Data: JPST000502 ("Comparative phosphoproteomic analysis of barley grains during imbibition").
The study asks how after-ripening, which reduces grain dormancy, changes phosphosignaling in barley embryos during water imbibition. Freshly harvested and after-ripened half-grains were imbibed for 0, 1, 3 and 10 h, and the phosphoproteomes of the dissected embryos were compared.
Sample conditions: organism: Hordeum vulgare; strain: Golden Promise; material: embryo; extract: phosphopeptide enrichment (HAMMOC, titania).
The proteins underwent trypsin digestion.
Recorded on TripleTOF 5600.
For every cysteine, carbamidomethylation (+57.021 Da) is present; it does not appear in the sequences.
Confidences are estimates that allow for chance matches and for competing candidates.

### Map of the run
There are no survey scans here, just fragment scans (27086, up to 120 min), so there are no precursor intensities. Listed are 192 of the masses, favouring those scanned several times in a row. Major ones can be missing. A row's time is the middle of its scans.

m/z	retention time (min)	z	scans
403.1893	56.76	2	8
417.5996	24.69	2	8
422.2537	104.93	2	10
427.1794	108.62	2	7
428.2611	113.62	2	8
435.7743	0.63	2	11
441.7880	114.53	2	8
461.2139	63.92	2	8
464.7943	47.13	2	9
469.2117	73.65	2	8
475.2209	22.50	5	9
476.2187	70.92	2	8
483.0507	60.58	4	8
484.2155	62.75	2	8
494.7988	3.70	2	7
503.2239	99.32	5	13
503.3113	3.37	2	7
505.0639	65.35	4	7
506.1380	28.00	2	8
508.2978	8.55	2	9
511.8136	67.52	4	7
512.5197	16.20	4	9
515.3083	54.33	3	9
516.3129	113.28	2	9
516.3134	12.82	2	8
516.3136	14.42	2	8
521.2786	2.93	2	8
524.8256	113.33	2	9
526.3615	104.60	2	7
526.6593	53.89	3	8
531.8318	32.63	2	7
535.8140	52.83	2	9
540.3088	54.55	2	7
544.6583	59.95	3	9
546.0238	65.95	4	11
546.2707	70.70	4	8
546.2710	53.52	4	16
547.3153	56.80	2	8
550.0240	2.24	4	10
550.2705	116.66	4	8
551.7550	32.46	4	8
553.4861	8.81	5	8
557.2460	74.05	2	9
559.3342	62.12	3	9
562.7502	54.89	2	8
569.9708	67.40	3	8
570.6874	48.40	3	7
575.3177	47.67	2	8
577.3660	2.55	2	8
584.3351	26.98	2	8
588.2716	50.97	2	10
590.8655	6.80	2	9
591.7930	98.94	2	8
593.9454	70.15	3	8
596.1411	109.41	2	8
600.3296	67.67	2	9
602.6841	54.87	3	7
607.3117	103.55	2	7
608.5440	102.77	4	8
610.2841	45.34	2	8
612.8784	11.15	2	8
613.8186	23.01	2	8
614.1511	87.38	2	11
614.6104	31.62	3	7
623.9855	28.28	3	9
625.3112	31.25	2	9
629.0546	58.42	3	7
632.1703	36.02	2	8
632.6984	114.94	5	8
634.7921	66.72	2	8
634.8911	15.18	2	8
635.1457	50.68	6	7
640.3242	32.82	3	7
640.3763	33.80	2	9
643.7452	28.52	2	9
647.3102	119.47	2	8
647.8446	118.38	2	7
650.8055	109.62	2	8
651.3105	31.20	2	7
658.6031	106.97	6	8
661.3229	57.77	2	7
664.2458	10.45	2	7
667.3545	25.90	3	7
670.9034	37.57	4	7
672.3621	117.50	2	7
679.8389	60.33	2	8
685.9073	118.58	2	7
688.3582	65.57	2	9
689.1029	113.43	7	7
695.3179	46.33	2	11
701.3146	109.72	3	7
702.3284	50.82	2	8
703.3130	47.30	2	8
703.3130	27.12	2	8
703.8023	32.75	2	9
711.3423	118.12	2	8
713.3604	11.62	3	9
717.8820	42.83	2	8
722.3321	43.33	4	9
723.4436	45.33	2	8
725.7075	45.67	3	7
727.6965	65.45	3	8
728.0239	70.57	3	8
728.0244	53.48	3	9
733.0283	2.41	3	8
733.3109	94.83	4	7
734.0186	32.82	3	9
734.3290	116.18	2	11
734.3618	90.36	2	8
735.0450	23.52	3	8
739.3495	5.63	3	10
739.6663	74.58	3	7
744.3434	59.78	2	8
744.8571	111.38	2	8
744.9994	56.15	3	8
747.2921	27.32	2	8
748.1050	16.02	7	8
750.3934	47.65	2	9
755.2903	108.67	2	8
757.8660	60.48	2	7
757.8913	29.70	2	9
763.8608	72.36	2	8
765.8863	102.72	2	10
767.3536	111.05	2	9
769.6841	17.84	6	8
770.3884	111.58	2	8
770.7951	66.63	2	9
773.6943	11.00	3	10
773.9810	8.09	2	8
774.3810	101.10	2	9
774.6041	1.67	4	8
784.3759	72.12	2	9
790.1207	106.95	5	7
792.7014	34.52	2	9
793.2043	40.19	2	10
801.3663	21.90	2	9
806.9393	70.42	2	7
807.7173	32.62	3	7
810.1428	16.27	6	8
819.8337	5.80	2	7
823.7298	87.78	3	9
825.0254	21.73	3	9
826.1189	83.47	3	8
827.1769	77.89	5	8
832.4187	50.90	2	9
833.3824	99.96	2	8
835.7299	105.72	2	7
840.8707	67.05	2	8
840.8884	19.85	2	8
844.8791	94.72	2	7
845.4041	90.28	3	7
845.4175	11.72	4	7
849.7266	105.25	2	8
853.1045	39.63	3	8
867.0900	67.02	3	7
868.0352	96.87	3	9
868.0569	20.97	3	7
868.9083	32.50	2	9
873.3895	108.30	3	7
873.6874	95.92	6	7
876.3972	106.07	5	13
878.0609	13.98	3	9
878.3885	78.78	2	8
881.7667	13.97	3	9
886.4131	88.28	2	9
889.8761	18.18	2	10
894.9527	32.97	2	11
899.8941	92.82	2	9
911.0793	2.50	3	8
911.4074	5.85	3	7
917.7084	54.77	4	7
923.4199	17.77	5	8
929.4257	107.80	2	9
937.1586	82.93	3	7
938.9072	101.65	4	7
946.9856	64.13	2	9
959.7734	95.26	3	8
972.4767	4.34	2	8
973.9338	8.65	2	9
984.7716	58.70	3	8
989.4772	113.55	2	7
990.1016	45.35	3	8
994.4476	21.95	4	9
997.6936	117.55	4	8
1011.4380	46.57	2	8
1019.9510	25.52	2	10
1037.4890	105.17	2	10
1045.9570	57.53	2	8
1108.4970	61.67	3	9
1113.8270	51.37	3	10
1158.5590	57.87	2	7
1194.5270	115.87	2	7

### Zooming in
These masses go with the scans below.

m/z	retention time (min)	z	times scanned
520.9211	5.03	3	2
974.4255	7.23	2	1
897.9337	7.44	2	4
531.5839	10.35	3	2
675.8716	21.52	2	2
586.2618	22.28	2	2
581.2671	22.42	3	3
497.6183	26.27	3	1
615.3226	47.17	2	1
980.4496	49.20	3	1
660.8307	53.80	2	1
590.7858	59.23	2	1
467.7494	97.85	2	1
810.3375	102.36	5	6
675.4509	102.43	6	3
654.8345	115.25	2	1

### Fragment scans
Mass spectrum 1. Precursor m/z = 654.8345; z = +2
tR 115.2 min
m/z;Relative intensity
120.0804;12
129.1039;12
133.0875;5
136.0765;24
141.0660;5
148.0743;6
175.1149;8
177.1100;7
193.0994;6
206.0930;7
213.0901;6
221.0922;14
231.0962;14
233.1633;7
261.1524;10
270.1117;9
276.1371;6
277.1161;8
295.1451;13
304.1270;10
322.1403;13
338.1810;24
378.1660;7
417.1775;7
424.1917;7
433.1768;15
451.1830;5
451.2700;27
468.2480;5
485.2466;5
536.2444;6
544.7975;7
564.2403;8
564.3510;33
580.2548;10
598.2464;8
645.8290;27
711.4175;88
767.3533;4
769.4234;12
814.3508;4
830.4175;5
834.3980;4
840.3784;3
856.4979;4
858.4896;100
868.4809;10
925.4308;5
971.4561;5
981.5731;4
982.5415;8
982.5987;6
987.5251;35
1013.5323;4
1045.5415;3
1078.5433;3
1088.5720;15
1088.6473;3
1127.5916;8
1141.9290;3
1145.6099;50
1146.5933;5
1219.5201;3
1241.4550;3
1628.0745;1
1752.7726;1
What each peak is: 338.1810 [y2 +YR] | 451.2700 [y3 +L] | 564.3510 [y4 +I] | 711.4175 [y5 +F] | 858.4896 [y6 +F] | 987.5251 [y7 +E] | 1088.5720 [y8 +T] | 544.7975 [y8²⁺] | 1145.6099 [y9 +G] | 221.0922 [b2 +YG] | 322.1403 [b3 +T] | 451.1830 [b4 +E] | 598.2464 [b5 +F] | 1127.5916 [y9-H2O] | 304.1270 [b3-H2O] | 433.1768 [b4-H2O] | 840.3784 [b7-H2O] | 193.0994 [a2] | 645.8290 [p-H2O²⁺] | 231.0962 [internal TE] | 277.1161 [internal EF] | 295.1451 [internal FF] | 378.1660 [internal TEF] | 120.0804 [F immonium] | 136.0765 [Y immonium]
Matches: {"YGTEFFILYR": 0.99}

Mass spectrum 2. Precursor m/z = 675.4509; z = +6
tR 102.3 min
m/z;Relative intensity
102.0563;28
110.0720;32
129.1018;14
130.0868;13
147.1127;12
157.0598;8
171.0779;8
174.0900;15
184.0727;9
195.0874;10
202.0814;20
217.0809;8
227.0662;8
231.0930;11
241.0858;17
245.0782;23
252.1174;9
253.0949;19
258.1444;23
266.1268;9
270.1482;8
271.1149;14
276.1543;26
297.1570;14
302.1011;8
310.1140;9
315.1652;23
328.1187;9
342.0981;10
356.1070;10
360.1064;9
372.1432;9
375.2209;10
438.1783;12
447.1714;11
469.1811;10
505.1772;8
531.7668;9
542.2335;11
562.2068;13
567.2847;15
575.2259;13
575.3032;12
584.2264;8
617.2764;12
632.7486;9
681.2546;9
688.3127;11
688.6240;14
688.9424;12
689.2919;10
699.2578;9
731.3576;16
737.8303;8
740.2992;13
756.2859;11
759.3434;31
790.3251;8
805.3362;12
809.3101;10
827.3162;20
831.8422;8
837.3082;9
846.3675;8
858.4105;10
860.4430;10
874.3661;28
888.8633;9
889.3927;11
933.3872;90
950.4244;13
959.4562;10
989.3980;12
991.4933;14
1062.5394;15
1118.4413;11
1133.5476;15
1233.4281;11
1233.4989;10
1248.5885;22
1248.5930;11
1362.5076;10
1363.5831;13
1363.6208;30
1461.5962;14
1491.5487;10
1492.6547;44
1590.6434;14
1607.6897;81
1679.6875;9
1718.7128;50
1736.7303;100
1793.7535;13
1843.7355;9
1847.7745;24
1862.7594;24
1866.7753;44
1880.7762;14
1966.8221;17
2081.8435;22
What each peak is: 147.1127 [y1 +K] | 276.1543 [y2 +E] | 375.2209 [y3 +V] | 575.3032 [y5 +AE] | 860.4430 [y7 +RE] | 991.4933 [y8 +M] | 1062.5394 [y9 +A] | 531.7668 [y9²⁺] | 1133.5476 [y10 +A] | 567.2847 [y10²⁺] | 1248.5885 [y11 +D] | 1363.6208 [y12 +D] | 1492.6547 [y13 +E] | 1607.6897 [y14 +D] | 933.3872 [y16²⁺ +EE] | 1966.8221 [y17 +T] | 790.3251 [y22³⁺] | 202.0814 [b2 +NS] | 315.1652 [b3 +I] | 889.3927 [b9] | 1679.6875 [b16] | 1736.7303 [b17 +G] | 1793.7535 [b18 +G] | 1880.7762 [b19 +S] | 2081.8435 [b21 +NS] | 129.1018 [y1-H2O] | 130.0868 [y1-NH3] | 258.1444 [y2-H2O] | 737.8303 [y13-H2O²⁺] | 1590.6434 [y14-NH3] | 1847.7745 [y16-H2O] | 184.0727 [b2-H2O] | 297.1570 [b3-H2O] | 831.8422 [b16-NH3²⁺] | 1718.7128 [b17-H2O] | 888.8633 [b18-NH3²⁺] | 1862.7594 [b19-H2O] | 989.3980 [b20-NH3²⁺] | 174.0900 [a2] | 195.0874 [internal GH] | 217.0809 [internal DT] | 227.0662 [internal ED-H2O] | 245.0782 [internal ED] | 253.0949 [internal HD] | 266.1268 [internal AGH] | 310.1140 [internal GHD] | 360.1064 [internal DED] | 447.1714 [internal HGHD] | 505.1772 [internal HDHD] | 102.0563 [E immonium] | 110.0720 [H immonium]
Matches: {"NSIAGHGHDHDHGQDTGGSNSTEEDEDDAAMREAEVEK": 0.99}

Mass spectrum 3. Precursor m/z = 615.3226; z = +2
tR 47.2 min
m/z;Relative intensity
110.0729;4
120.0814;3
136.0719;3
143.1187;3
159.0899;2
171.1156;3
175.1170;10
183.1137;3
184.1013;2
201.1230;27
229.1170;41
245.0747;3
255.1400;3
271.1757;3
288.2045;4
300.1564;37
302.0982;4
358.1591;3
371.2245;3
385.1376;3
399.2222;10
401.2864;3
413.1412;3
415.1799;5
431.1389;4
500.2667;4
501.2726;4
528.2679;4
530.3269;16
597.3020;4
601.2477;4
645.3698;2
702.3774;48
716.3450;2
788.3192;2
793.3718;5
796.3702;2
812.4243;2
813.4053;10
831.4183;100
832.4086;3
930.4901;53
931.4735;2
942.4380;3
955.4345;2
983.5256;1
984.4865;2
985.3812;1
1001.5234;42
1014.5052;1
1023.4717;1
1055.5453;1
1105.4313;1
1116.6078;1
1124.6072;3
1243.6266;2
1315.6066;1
What each peak is: 175.1170 [y1 +R] | 288.2045 [y2 +I] | 401.2864 [y3 +I] | 530.3269 [y4 +E] | 930.4901 [y8] | 1001.5234 [y9 +A] | 501.2726 [y9²⁺] | 229.1170 [b2 +DL] | 300.1564 [b3 +A] | 942.4380 [b9] | 1055.5453 [b10 +I] | 271.1757 [y2-NH3] | 812.4243 [y7-NH3] | 983.5256 [y9-H2O] | 984.4865 [y9-NH3] | 201.1230 [a2]
Matches: {"DLATQGNEIIR": 0.45}

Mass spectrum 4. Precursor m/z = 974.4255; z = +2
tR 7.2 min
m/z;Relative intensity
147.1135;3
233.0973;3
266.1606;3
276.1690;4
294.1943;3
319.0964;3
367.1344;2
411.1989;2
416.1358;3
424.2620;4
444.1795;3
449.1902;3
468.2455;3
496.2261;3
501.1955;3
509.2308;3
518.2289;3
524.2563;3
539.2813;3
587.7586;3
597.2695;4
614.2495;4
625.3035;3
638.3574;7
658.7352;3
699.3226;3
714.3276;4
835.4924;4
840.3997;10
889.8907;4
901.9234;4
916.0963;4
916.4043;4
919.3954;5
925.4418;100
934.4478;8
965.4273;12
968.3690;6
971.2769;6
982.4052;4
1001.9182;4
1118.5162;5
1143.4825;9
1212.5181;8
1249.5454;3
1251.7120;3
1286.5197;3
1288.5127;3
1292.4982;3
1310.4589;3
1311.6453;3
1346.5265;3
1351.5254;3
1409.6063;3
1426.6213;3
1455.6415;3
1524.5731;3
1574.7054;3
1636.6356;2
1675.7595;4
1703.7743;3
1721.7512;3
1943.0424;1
What each peak is: 147.1135 [y1 +K] | 539.2813 [y5] | 699.3226 [y6 +C] | 1143.4825 [y10] | 1524.5731 [y13 +VDS[+79.9663]] | 424.2620 [b4] | 638.3574 [b6 +VD] | 1118.5162 [b10] | 1249.5454 [b11 +M] | 276.1690 [y2-H2O] | 1212.5181 [y11-H3PO4] | 1292.4982 [y11-H2O] | 1426.6213 [y13-H3PO4] | 840.3997 [y15-H3PO4²⁺] | 916.4043 [b8-NH3] | 1455.6415 [b14-H3PO4] | 1636.6356 [b15-H2O] | 1703.7743 [b16-H3PO4] | 925.4418 [p-H3PO4²⁺] | 965.4273 [p-H2O²⁺]
Matches: {"AVPRVDS[+79.9663]QGQMCGSTFK": 0.99}

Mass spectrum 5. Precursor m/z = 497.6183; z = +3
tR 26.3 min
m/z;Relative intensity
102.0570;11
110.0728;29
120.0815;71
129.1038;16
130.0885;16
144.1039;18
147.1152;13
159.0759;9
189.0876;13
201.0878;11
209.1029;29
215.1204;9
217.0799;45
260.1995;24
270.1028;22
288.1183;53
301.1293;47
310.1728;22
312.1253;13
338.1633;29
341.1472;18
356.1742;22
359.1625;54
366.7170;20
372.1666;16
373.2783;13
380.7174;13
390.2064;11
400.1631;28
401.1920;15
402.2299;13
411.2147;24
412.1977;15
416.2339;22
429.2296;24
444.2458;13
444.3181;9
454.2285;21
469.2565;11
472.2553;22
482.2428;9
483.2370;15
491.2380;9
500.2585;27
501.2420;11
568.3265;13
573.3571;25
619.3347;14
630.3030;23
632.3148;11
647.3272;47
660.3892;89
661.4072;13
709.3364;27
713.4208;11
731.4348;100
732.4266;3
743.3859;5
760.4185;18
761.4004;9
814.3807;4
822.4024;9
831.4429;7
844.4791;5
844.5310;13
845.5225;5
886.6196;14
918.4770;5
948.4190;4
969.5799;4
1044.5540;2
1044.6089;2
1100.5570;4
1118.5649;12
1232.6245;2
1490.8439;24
What each peak is: 147.1152 [y1 +K] | 260.1995 [y2 +I] | 373.2783 [y3 +I] | 444.3181 [y4 +A] | 573.3571 [y5 +E] | 660.3892 [y6 +S] | 731.4348 [y7 +A] | 429.2296 [b3 +KYH] | 500.2585 [b4 +A] | 647.3272 [b5 +F] | 760.4185 [b6 +L] | 380.7174 [b6²⁺] | 831.4429 [b7 +A] | 416.2339 [b7²⁺] | 918.4770 [b8 +S] | 1118.5649 [b10 +EA] | 129.1038 [y1-H2O] | 130.0885 [y1-NH3] | 713.4208 [y7-H2O] | 1044.6089 [y10-H2O] | 411.2147 [b3-H2O] | 412.1977 [b3-NH3] | 482.2428 [b4-H2O] | 483.2370 [b4-NH3] | 630.3030 [b5-NH3] | 743.3859 [b6-NH3] | 1100.5570 [b10-H2O] | 619.3347 [a5] | 1490.8439 [p] | 159.0759 [internal AS] | 189.0876 [internal SE-CO] | 201.0878 [internal EA] | 209.1029 [internal HA] | 217.0799 [internal SE] | 288.1183 [internal ASE] | 301.1293 [internal YH] | 356.1742 [internal HAF] | 372.1666 [internal YHA] | 469.2565 [internal HAFL] | 110.0728 [H immonium] | 120.0815 [F immonium]
Matches: {"KYHAFLASEAIIK": 0.99}

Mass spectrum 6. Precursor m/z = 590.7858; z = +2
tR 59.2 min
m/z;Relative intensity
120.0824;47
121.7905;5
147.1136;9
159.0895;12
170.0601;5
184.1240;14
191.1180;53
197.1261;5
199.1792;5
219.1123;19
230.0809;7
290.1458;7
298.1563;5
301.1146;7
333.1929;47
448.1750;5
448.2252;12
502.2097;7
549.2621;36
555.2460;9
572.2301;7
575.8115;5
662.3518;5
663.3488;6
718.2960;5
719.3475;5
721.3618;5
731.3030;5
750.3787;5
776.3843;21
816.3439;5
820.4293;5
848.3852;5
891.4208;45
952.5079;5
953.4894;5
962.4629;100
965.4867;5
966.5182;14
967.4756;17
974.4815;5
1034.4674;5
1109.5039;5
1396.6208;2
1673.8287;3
What each peak is: 147.1136 [y1 +K] | 333.1929 [y2 +W] | 448.2252 [y3 +D] | 549.2621 [y4 +T] | 662.3518 [y5 +I] | 776.3843 [y6 +N] | 891.4208 [y7 +D] | 962.4629 [y8 +A] | 219.1123 [b2 +AF] | 290.1458 [b3 +A] | 848.3852 [b8] | 1034.4674 [b9 +W] | 191.1180 [a2] | 301.1146 [internal ADN] | 120.0824 [F immonium] | 159.0895 [W immonium]
Matches: {"AFADNITDWK": 0.99}

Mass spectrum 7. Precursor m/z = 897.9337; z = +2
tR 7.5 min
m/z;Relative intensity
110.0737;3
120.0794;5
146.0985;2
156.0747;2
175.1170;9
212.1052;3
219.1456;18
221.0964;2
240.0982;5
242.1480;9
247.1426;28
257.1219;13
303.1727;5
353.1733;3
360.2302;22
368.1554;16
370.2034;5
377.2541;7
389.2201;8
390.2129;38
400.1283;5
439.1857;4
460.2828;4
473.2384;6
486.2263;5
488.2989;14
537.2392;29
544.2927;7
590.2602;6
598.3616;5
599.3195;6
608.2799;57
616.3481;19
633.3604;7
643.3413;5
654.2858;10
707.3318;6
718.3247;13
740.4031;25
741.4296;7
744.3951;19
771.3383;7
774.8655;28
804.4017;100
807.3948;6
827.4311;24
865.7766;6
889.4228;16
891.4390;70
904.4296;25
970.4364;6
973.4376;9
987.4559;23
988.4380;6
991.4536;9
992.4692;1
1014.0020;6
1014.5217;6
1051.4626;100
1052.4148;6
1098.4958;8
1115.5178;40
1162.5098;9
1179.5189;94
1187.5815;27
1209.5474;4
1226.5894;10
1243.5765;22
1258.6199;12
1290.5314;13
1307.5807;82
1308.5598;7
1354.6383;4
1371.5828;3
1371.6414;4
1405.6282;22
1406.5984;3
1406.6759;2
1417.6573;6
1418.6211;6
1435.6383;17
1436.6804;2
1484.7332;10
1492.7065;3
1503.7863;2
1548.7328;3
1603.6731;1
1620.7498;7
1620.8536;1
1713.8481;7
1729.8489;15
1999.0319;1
What each peak is: 175.1170 [y1 +R] | 303.1727 [y2 +Q] | 390.2129 [y3 +S] | 537.2392 [y4 +M[+15.9949]] | 608.2799 [y5 +A] | 804.4017 [y7 +PV] | 891.4390 [y8 +S] | 1051.4626 [y9 +C] | 1179.5189 [y10 +Q] | 590.2602 [y10²⁺] | 1307.5807 [y11 +Q] | 654.2858 [y11²⁺] | 1435.6383 [y12 +Q] | 718.3247 [y12²⁺] | 1548.7328 [y13 +L] | 774.8655 [y13²⁺] | 247.1426 [b2 +VF] | 360.2302 [b3 +L] | 616.3481 [b5 +QQ] | 744.3951 [b6 +Q] | 904.4296 [b7 +C] | 991.4536 [b8 +S] | 1187.5815 [b10 +PV] | 1258.6199 [b11 +A] | 1492.7065 [b13 +M[+15.9949]S] | 1620.7498 [b14 +Q] | 740.4031 [y7-CH4SO] | 827.4311 [y8-CH4SO] | 1115.5178 [y10-CH4SO] | 1162.5098 [y10-NH3] | 1243.5765 [y11-CH4SO] | 1290.5314 [y11-NH3] | 1371.6414 [y12-CH4SO] | 1417.6573 [y12-H2O] | 1418.6211 [y12-NH3] | 599.3195 [b5-NH3] | 973.4376 [b8-H2O] | 219.1456 [a2] | 889.4228 [p-NH3²⁺] | 242.1480 [internal LQ] | 257.1219 [internal QQ] | 389.2201 [internal FLQ] | 120.0794 [F immonium]
Matches: {"VFLQQQCSPVAM[+15.9949]SQR": 0.99}

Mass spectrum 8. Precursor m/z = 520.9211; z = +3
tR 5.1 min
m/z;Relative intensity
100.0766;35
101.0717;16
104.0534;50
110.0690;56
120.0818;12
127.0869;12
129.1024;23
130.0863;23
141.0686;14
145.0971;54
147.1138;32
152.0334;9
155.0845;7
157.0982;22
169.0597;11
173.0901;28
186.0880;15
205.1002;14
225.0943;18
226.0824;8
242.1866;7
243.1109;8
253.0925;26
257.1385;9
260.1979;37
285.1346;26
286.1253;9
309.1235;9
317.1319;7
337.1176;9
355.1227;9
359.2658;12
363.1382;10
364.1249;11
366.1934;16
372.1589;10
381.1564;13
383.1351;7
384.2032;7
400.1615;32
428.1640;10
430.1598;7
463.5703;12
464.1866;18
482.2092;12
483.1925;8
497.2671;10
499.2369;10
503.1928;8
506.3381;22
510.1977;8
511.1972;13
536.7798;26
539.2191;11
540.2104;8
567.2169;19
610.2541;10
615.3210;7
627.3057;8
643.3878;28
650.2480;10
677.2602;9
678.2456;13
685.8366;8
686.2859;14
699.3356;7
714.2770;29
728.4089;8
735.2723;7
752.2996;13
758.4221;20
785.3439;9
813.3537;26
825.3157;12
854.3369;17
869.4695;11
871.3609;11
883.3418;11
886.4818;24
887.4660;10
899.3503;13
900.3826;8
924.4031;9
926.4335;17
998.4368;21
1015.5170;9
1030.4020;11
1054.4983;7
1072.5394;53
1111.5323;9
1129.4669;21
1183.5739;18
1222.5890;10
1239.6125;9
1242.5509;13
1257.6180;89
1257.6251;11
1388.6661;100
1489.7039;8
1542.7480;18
What each peak is: 147.1138 [y1 +K] | 260.1979 [y2 +L] | 359.2658 [y3 +V] | 506.3381 [y4 +F] | 643.3878 [y5 +H] | 758.4221 [y6 +D] | 886.4818 [y7 +Q] | 1015.5170 [y8 +E] | 1072.5394 [y9 +G] | 536.7798 [y9²⁺] | 1257.6251 [y11 +GQ] | 1388.6661 [y12 +M] | 1489.7039 [y13 +T] | 173.0901 [b2 +AT] | 129.1024 [y1-H2O] | 130.0863 [y1-NH3] | 242.1866 [y2-H2O] | 1183.5739 [y10-NH3] | 1239.6125 [y11-H2O] | 685.8366 [y12-H2O²⁺] | 155.0845 [b2-H2O] | 286.1253 [b3-H2O] | 145.0971 [a2] | 243.1109 [internal GQG] | 384.2032 [internal HFV] | 400.1615 [internal DHF] | 430.1598 [internal GEQD] | 510.1977 [internal EQDH] | 101.0717 [Q immonium] | 104.0534 [M immonium] | 110.0690 [H immonium] | 120.0818 [F immonium]
Matches: {"ATMGQGEQDHFVLK": 0.99}

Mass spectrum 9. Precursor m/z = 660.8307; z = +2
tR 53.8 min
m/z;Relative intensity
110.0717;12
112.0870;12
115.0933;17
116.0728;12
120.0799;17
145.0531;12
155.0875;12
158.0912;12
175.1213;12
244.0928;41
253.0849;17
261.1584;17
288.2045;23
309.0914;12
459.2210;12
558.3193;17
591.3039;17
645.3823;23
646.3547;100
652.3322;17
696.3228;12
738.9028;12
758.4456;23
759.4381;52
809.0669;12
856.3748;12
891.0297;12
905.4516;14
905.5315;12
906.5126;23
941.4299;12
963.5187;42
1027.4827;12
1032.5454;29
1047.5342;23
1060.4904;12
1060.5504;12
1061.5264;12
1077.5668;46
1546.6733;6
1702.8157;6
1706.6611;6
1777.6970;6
What each peak is: 175.1213 [y1 +R] | 288.2045 [y2 +L] | 646.3547 [y6] | 759.4381 [y7 +I] | 906.5126 [y8 +F] | 963.5187 [y9 +G] | 1077.5668 [y10 +N] | 244.0928 [b2 +DQ] | 158.0912 [y1-NH3] | 1060.5504 [y10-NH3] | 261.1584 [internal FI] | 112.0870 [R-NH3 immonium] | 120.0799 [F immonium]
Matches: {"DQNGFISAAELR": 0.99}

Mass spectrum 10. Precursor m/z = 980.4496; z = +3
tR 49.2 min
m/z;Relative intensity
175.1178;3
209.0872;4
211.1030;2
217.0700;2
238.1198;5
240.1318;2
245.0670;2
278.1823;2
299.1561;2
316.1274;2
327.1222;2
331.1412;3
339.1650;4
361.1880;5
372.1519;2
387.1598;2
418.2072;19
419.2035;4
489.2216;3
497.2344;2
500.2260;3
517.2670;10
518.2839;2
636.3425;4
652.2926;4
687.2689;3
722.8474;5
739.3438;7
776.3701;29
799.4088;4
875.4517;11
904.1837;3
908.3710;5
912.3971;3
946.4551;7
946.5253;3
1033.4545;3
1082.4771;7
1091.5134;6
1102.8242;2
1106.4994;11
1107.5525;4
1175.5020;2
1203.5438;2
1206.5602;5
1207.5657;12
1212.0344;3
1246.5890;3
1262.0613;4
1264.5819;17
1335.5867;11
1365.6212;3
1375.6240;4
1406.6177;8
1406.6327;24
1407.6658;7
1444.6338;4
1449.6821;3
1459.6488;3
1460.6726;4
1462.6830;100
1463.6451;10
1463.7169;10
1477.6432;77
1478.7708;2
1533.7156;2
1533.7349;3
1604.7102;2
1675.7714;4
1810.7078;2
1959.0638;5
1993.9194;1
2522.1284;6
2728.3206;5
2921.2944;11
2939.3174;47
What each peak is: 175.1178 [y1 +R] | 361.1880 [y3 +GE] | 418.2072 [y4 +G] | 517.2670 [y5 +V] | 776.3701 [y7 +CV] | 875.4517 [y8 +V] | 1106.4994 [y10 +CA] | 1207.5657 [y11 +T] | 1264.5819 [y12 +G] | 1365.6212 [y13 +T] | 1462.6830 [y14 +P] | 1533.7156 [y15 +A] | 636.3425 [b7] | 799.4088 [b8 +Y] | 1091.5134 [b10 +YE] | 1206.5602 [b11 +D] | 1335.5867 [b12 +E] | 1406.6177 [b13 +A] | 1477.6432 [b14 +A] | 739.3438 [b14²⁺] | 1675.7714 [b16 +PT] | 1082.4771 [b21²⁺] | 1212.0344 [b23²⁺ +CV] | 2522.1284 [b24 +V] | 1246.5890 [y12-H2O] | 722.8474 [y14-H2O²⁺] | 1262.0613 [y23-NH3²⁺] | 1459.6488 [b14-H2O] | 2939.3174 [p] | 240.1318 [internal AAP] | 331.1412 [internal CAV]
Matches: {"AAGVTVHYYEDEAAPTGTCAVCVVGGER": 0.99}

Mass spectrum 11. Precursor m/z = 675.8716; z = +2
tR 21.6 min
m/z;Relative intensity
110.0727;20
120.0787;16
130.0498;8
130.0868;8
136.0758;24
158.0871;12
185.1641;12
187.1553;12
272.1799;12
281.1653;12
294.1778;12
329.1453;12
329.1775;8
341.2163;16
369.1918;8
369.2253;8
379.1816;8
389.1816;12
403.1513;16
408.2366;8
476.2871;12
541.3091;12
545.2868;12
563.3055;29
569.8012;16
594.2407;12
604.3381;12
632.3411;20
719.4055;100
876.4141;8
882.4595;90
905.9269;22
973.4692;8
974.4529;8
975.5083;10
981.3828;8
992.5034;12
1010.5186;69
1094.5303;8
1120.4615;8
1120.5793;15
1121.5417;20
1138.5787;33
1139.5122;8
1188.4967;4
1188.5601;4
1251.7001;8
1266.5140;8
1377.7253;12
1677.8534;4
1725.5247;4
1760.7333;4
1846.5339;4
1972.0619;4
What each peak is: 476.2871 [y4] | 563.3055 [y5 +S] | 719.4055 [y7 +GV] | 882.4595 [y8 +Y] | 1010.5186 [y9 +Q] | 1138.5787 [y10 +Q] | 569.8012 [y10²⁺] | 341.2163 [b3 +VLQ] | 632.3411 [b5 +QY] | 992.5034 [y9-H2O] | 1120.5793 [y10-H2O] | 1121.5417 [y10-NH3] | 185.1641 [a2] | 604.3381 [a5] | 136.0758 [Y immonium]
Matches: {"VLQQYGVSITSR": 0.99}

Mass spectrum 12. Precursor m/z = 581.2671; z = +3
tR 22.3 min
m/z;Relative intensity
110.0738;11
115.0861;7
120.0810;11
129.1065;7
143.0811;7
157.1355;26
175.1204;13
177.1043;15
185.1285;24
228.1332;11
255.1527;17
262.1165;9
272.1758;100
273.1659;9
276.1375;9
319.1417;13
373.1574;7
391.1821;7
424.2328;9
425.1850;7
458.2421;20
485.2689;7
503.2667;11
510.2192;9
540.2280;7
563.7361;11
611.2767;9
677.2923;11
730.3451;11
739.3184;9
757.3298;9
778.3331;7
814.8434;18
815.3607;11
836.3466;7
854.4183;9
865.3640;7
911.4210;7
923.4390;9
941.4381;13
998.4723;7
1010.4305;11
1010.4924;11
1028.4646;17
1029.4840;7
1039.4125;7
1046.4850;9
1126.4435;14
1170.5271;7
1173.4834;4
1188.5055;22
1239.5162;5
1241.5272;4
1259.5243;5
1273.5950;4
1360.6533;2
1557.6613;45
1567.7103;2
What each peak is: 175.1204 [y1 +R] | 272.1758 [y2 +P] | 540.2280 [y4 +ST[+79.9663]] | 778.3331 [y6 +HT] | 865.3640 [y7 +S] | 1039.4125 [y9 +SS] | 1126.4435 [y10 +S] | 563.7361 [y10²⁺] | 1239.5162 [y11 +L] | 677.2923 [y12²⁺ +N] | 1557.6613 [y14 +GF] | 814.8434 [y15²⁺ +A] | 185.1285 [b2 +LA] | 503.2667 [b5 +GFN] | 854.4183 [y8-H3PO4] | 941.4381 [y9-H3PO4] | 1028.4646 [y10-H3PO4] | 611.2767 [y11-H2O²⁺] | 730.3451 [y14-H3PO4²⁺] | 157.1355 [a2] | 228.1332 [internal NL] | 276.1375 [internal AGF] | 319.1417 [internal GFN] | 110.0738 [H immonium] | 120.0810 [F immonium]
Matches: {"LAGFNLSSSSHTST[+79.9663]PR": 0.60, "LAGFNLSSSSHTS[+79.9663]TPR": 0.30, "LAGFNLSSSSHT[+79.9663]STPR": 0.05}
Too few site-determining ions to place the modification firmly.

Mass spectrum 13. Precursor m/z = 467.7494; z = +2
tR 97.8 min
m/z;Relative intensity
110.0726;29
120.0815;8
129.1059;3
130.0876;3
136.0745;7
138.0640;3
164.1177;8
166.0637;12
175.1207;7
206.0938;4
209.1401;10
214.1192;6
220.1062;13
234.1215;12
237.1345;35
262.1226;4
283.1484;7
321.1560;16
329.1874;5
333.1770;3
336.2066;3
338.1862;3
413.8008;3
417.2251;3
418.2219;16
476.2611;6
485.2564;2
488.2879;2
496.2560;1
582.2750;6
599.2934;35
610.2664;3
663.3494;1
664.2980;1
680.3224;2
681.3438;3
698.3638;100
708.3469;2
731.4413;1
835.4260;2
What each peak is: 175.1207 [y1 +R] | 338.1862 [y2 +Y] | 485.2564 [y3 +F] | 599.2934 [y4 +N] | 698.3638 [y5 +V] | 835.4260 [y6 +H] | 418.2219 [y6²⁺] | 237.1345 [b2 +VH] | 336.2066 [b3 +V] | 321.1560 [y2-NH3] | 582.2750 [y4-NH3] | 681.3438 [y5-NH3] | 209.1401 [a2] | 214.1192 [internal VN] | 262.1226 [internal NF] | 110.0726 [H immonium] | 120.0815 [F immonium] | 136.0745 [Y immonium]
Matches: {"VHVNFYR": 0.99}

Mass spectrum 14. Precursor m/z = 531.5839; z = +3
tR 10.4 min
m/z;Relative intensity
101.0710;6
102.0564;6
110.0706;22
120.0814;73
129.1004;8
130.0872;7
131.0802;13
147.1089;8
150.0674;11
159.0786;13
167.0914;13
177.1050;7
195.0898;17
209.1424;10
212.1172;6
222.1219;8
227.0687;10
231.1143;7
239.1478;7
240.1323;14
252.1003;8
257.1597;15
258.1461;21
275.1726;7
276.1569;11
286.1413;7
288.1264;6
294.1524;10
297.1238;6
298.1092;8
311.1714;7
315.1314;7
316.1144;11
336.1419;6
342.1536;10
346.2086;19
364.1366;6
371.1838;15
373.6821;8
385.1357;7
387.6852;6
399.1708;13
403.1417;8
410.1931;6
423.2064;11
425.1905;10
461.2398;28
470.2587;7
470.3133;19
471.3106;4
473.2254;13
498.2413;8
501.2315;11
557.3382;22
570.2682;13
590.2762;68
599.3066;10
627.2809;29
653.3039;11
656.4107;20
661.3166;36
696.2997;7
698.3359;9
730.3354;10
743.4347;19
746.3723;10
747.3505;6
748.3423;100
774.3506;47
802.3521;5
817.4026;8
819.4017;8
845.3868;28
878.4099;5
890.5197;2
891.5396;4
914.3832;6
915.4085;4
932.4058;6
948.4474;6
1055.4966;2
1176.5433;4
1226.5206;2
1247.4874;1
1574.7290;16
What each peak is: 275.1726 [y2 +QK] | 346.2086 [y3 +A] | 461.2398 [y4 +D] | 590.2762 [y5 +E] | 661.3166 [y6 +A] | 748.3423 [y7 +S] | 410.1931 [y8²⁺ +A] | 399.1708 [b4] | 498.2413 [b5 +V] | 627.2809 [b6 +E] | 774.3506 [b7 +F] | 387.6852 [b7²⁺] | 845.3868 [b8 +A] | 423.2064 [b8²⁺] | 129.1004 [y1-H2O] | 130.0872 [y1-NH3] | 257.1597 [y2-H2O] | 258.1461 [y2-NH3] | 730.3354 [y7-H2O] | 802.3521 [y8-NH3] | 948.4474 [y9-H2O] | 1176.5433 [y11-H2O] | 177.1050 [a2] | 371.1838 [a4] | 294.1524 [internal GHV] | 316.1144 [internal AED] | 342.1536 [internal FGH] | 403.1417 [internal SAED] | 101.0710 [Q immonium] | 110.0706 [H immonium] | 120.0814 [F immonium]
Matches: {"GFGHVEFASAEDAQK": 0.99}

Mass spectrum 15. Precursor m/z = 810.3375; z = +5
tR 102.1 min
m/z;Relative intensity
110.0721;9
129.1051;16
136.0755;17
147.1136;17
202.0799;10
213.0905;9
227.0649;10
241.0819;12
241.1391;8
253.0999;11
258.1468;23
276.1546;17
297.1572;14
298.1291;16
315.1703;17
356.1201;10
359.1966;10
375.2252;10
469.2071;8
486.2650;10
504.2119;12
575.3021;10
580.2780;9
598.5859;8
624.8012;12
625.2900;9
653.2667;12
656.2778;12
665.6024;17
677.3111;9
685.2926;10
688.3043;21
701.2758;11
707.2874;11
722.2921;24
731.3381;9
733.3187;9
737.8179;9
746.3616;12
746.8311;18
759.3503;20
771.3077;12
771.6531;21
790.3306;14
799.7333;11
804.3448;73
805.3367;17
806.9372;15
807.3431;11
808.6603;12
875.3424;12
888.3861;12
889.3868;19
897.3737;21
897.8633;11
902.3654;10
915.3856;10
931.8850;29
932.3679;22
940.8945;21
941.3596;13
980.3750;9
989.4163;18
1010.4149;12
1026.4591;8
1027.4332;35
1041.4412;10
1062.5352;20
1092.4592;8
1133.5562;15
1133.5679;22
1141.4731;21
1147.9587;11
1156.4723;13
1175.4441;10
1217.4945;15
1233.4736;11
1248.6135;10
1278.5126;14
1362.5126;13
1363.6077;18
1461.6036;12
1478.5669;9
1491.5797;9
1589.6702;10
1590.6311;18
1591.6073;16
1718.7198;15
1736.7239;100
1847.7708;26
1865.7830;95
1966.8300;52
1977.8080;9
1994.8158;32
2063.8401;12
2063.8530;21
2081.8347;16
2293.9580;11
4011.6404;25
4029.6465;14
The same neutral mass as scan 2, at another charge and at about the same time. Recurring here: scan 2's y3, y5, y9, y10, y11, y12, y17 and y22³⁺.
What each peak is: 147.1136 [y1 +K] | 276.1546 [y2 +E] | 375.2252 [y3 +V] | 575.3021 [y5 +AE] | 1062.5352 [y9] | 1133.5562 [y10 +A] | 1248.6135 [y11 +D] | 624.8012 [y11²⁺] | 1363.6077 [y12 +D] | 746.8311 [y13²⁺ +E] | 804.3448 [y14²⁺ +D] | 1865.7830 [y16 +EE] | 1966.8300 [y17 +T] | 656.2778 [y17³⁺] | 1027.4332 [y18²⁺ +S] | 685.2926 [y18³⁺] | 790.3306 [y22³⁺] | 202.0799 [b2 +NS] | 315.1703 [b3 +I] | 580.2780 [b6 +AGH] | 889.3868 [b9 +GHD] | 1026.4591 [b10 +H] | 1141.4731 [b11 +D] | 1278.5126 [b12 +H] | 1736.7239 [b17] | 897.3737 [b18²⁺ +G] | 598.5859 [b18³⁺] | 940.8945 [b19²⁺ +S] | 1994.8158 [b20 +N] | 665.6024 [b20³⁺] | 2081.8347 [b21 +S] | 1041.4412 [b21²⁺] | 1156.4723 [b23²⁺ +TE] | 771.3077 [b23³⁺] | 258.1468 [y2-H2O] | 486.2650 [y4-H2O] | 737.8179 [y13-H2O²⁺] | 1589.6702 [y14-H2O] | 1590.6311 [y14-NH3] | 1847.7708 [y16-H2O] | 297.1572 [b3-H2O] | 1718.7198 [b17-H2O] | 931.8850 [b19-H2O²⁺] | 932.3679 [b19-NH3²⁺] | 1977.8080 [b20-NH3] | 2063.8401 [b21-H2O] | 2293.9580 [b23-H2O] | 1147.9587 [b23-NH3²⁺] | 806.9372 [p-NH3⁵⁺] | 110.0721 [H immonium]
Matches: {"NSIAGHGHDHDHGQDTGGSNSTEEDEDDAAMREAEVEK": 0.99}

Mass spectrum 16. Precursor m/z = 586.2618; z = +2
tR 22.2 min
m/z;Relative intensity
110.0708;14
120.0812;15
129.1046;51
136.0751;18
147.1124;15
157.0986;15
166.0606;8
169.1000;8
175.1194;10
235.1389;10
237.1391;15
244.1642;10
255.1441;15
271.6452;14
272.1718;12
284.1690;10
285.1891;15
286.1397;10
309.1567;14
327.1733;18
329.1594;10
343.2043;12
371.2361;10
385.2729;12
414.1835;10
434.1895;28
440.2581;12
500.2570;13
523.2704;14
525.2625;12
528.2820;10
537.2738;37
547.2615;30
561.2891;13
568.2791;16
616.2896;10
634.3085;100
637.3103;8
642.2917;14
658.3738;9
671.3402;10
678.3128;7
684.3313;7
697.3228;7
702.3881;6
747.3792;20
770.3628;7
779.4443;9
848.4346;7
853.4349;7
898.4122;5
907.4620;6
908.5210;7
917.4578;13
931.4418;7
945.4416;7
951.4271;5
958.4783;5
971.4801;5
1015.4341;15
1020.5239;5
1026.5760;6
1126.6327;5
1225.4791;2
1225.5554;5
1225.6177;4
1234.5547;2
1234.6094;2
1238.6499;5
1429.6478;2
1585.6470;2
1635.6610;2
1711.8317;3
What each peak is: 147.1124 [y1 +K] | 434.1895 [y4 +GDD] | 547.2615 [y5 +L] | 634.3085 [y6 +S] | 747.3792 [y7 +I] | 848.4346 [y8 +T] | 1015.4341 [y9 +S[+79.9663]] | 157.0986 [b2 +GV] | 616.2896 [y6-H2O] | 917.4578 [y9-H3PO4] | 440.2581 [b5-H3PO4] | 129.1046 [a2] | 537.2738 [p-H3PO4²⁺] | 286.1397 [internal LGD]
Matches: {"GVS[+79.9663]TISLGDDK": 0.90}

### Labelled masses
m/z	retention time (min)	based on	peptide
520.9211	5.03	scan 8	ATMGQGEQDHFVLK
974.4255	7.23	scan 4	AVPRVDS[+79.9663]QGQMCGSTFK
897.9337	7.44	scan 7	VFLQQQCSPVAM[+15.9949]SQR
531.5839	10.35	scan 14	GFGHVEFASAEDAQK
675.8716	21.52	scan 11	VLQQYGVSITSR
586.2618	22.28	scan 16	GVS[+79.9663]TISLGDDK
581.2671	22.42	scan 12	LAGFNLSSSSHTST[+79.9663]PR (site uncertain)
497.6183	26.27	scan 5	KYHAFLASEAIIK
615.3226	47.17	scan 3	DLATQGNEIIR (only a guess)
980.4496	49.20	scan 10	AAGVTVHYYEDEAAPTGTCAVCVVGGER
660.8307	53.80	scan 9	DQNGFISAAELR
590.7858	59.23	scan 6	AFADNITDWK
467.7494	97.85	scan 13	VHVNFYR
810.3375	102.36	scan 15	NSIAGHGHDHDHGQDTGGSNSTEEDEDDAAMREAEVEK
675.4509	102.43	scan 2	NSIAGHGHDHDHGQDTGGSNSTEEDEDDAAMREAEVEK
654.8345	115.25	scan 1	YGTEFFILYR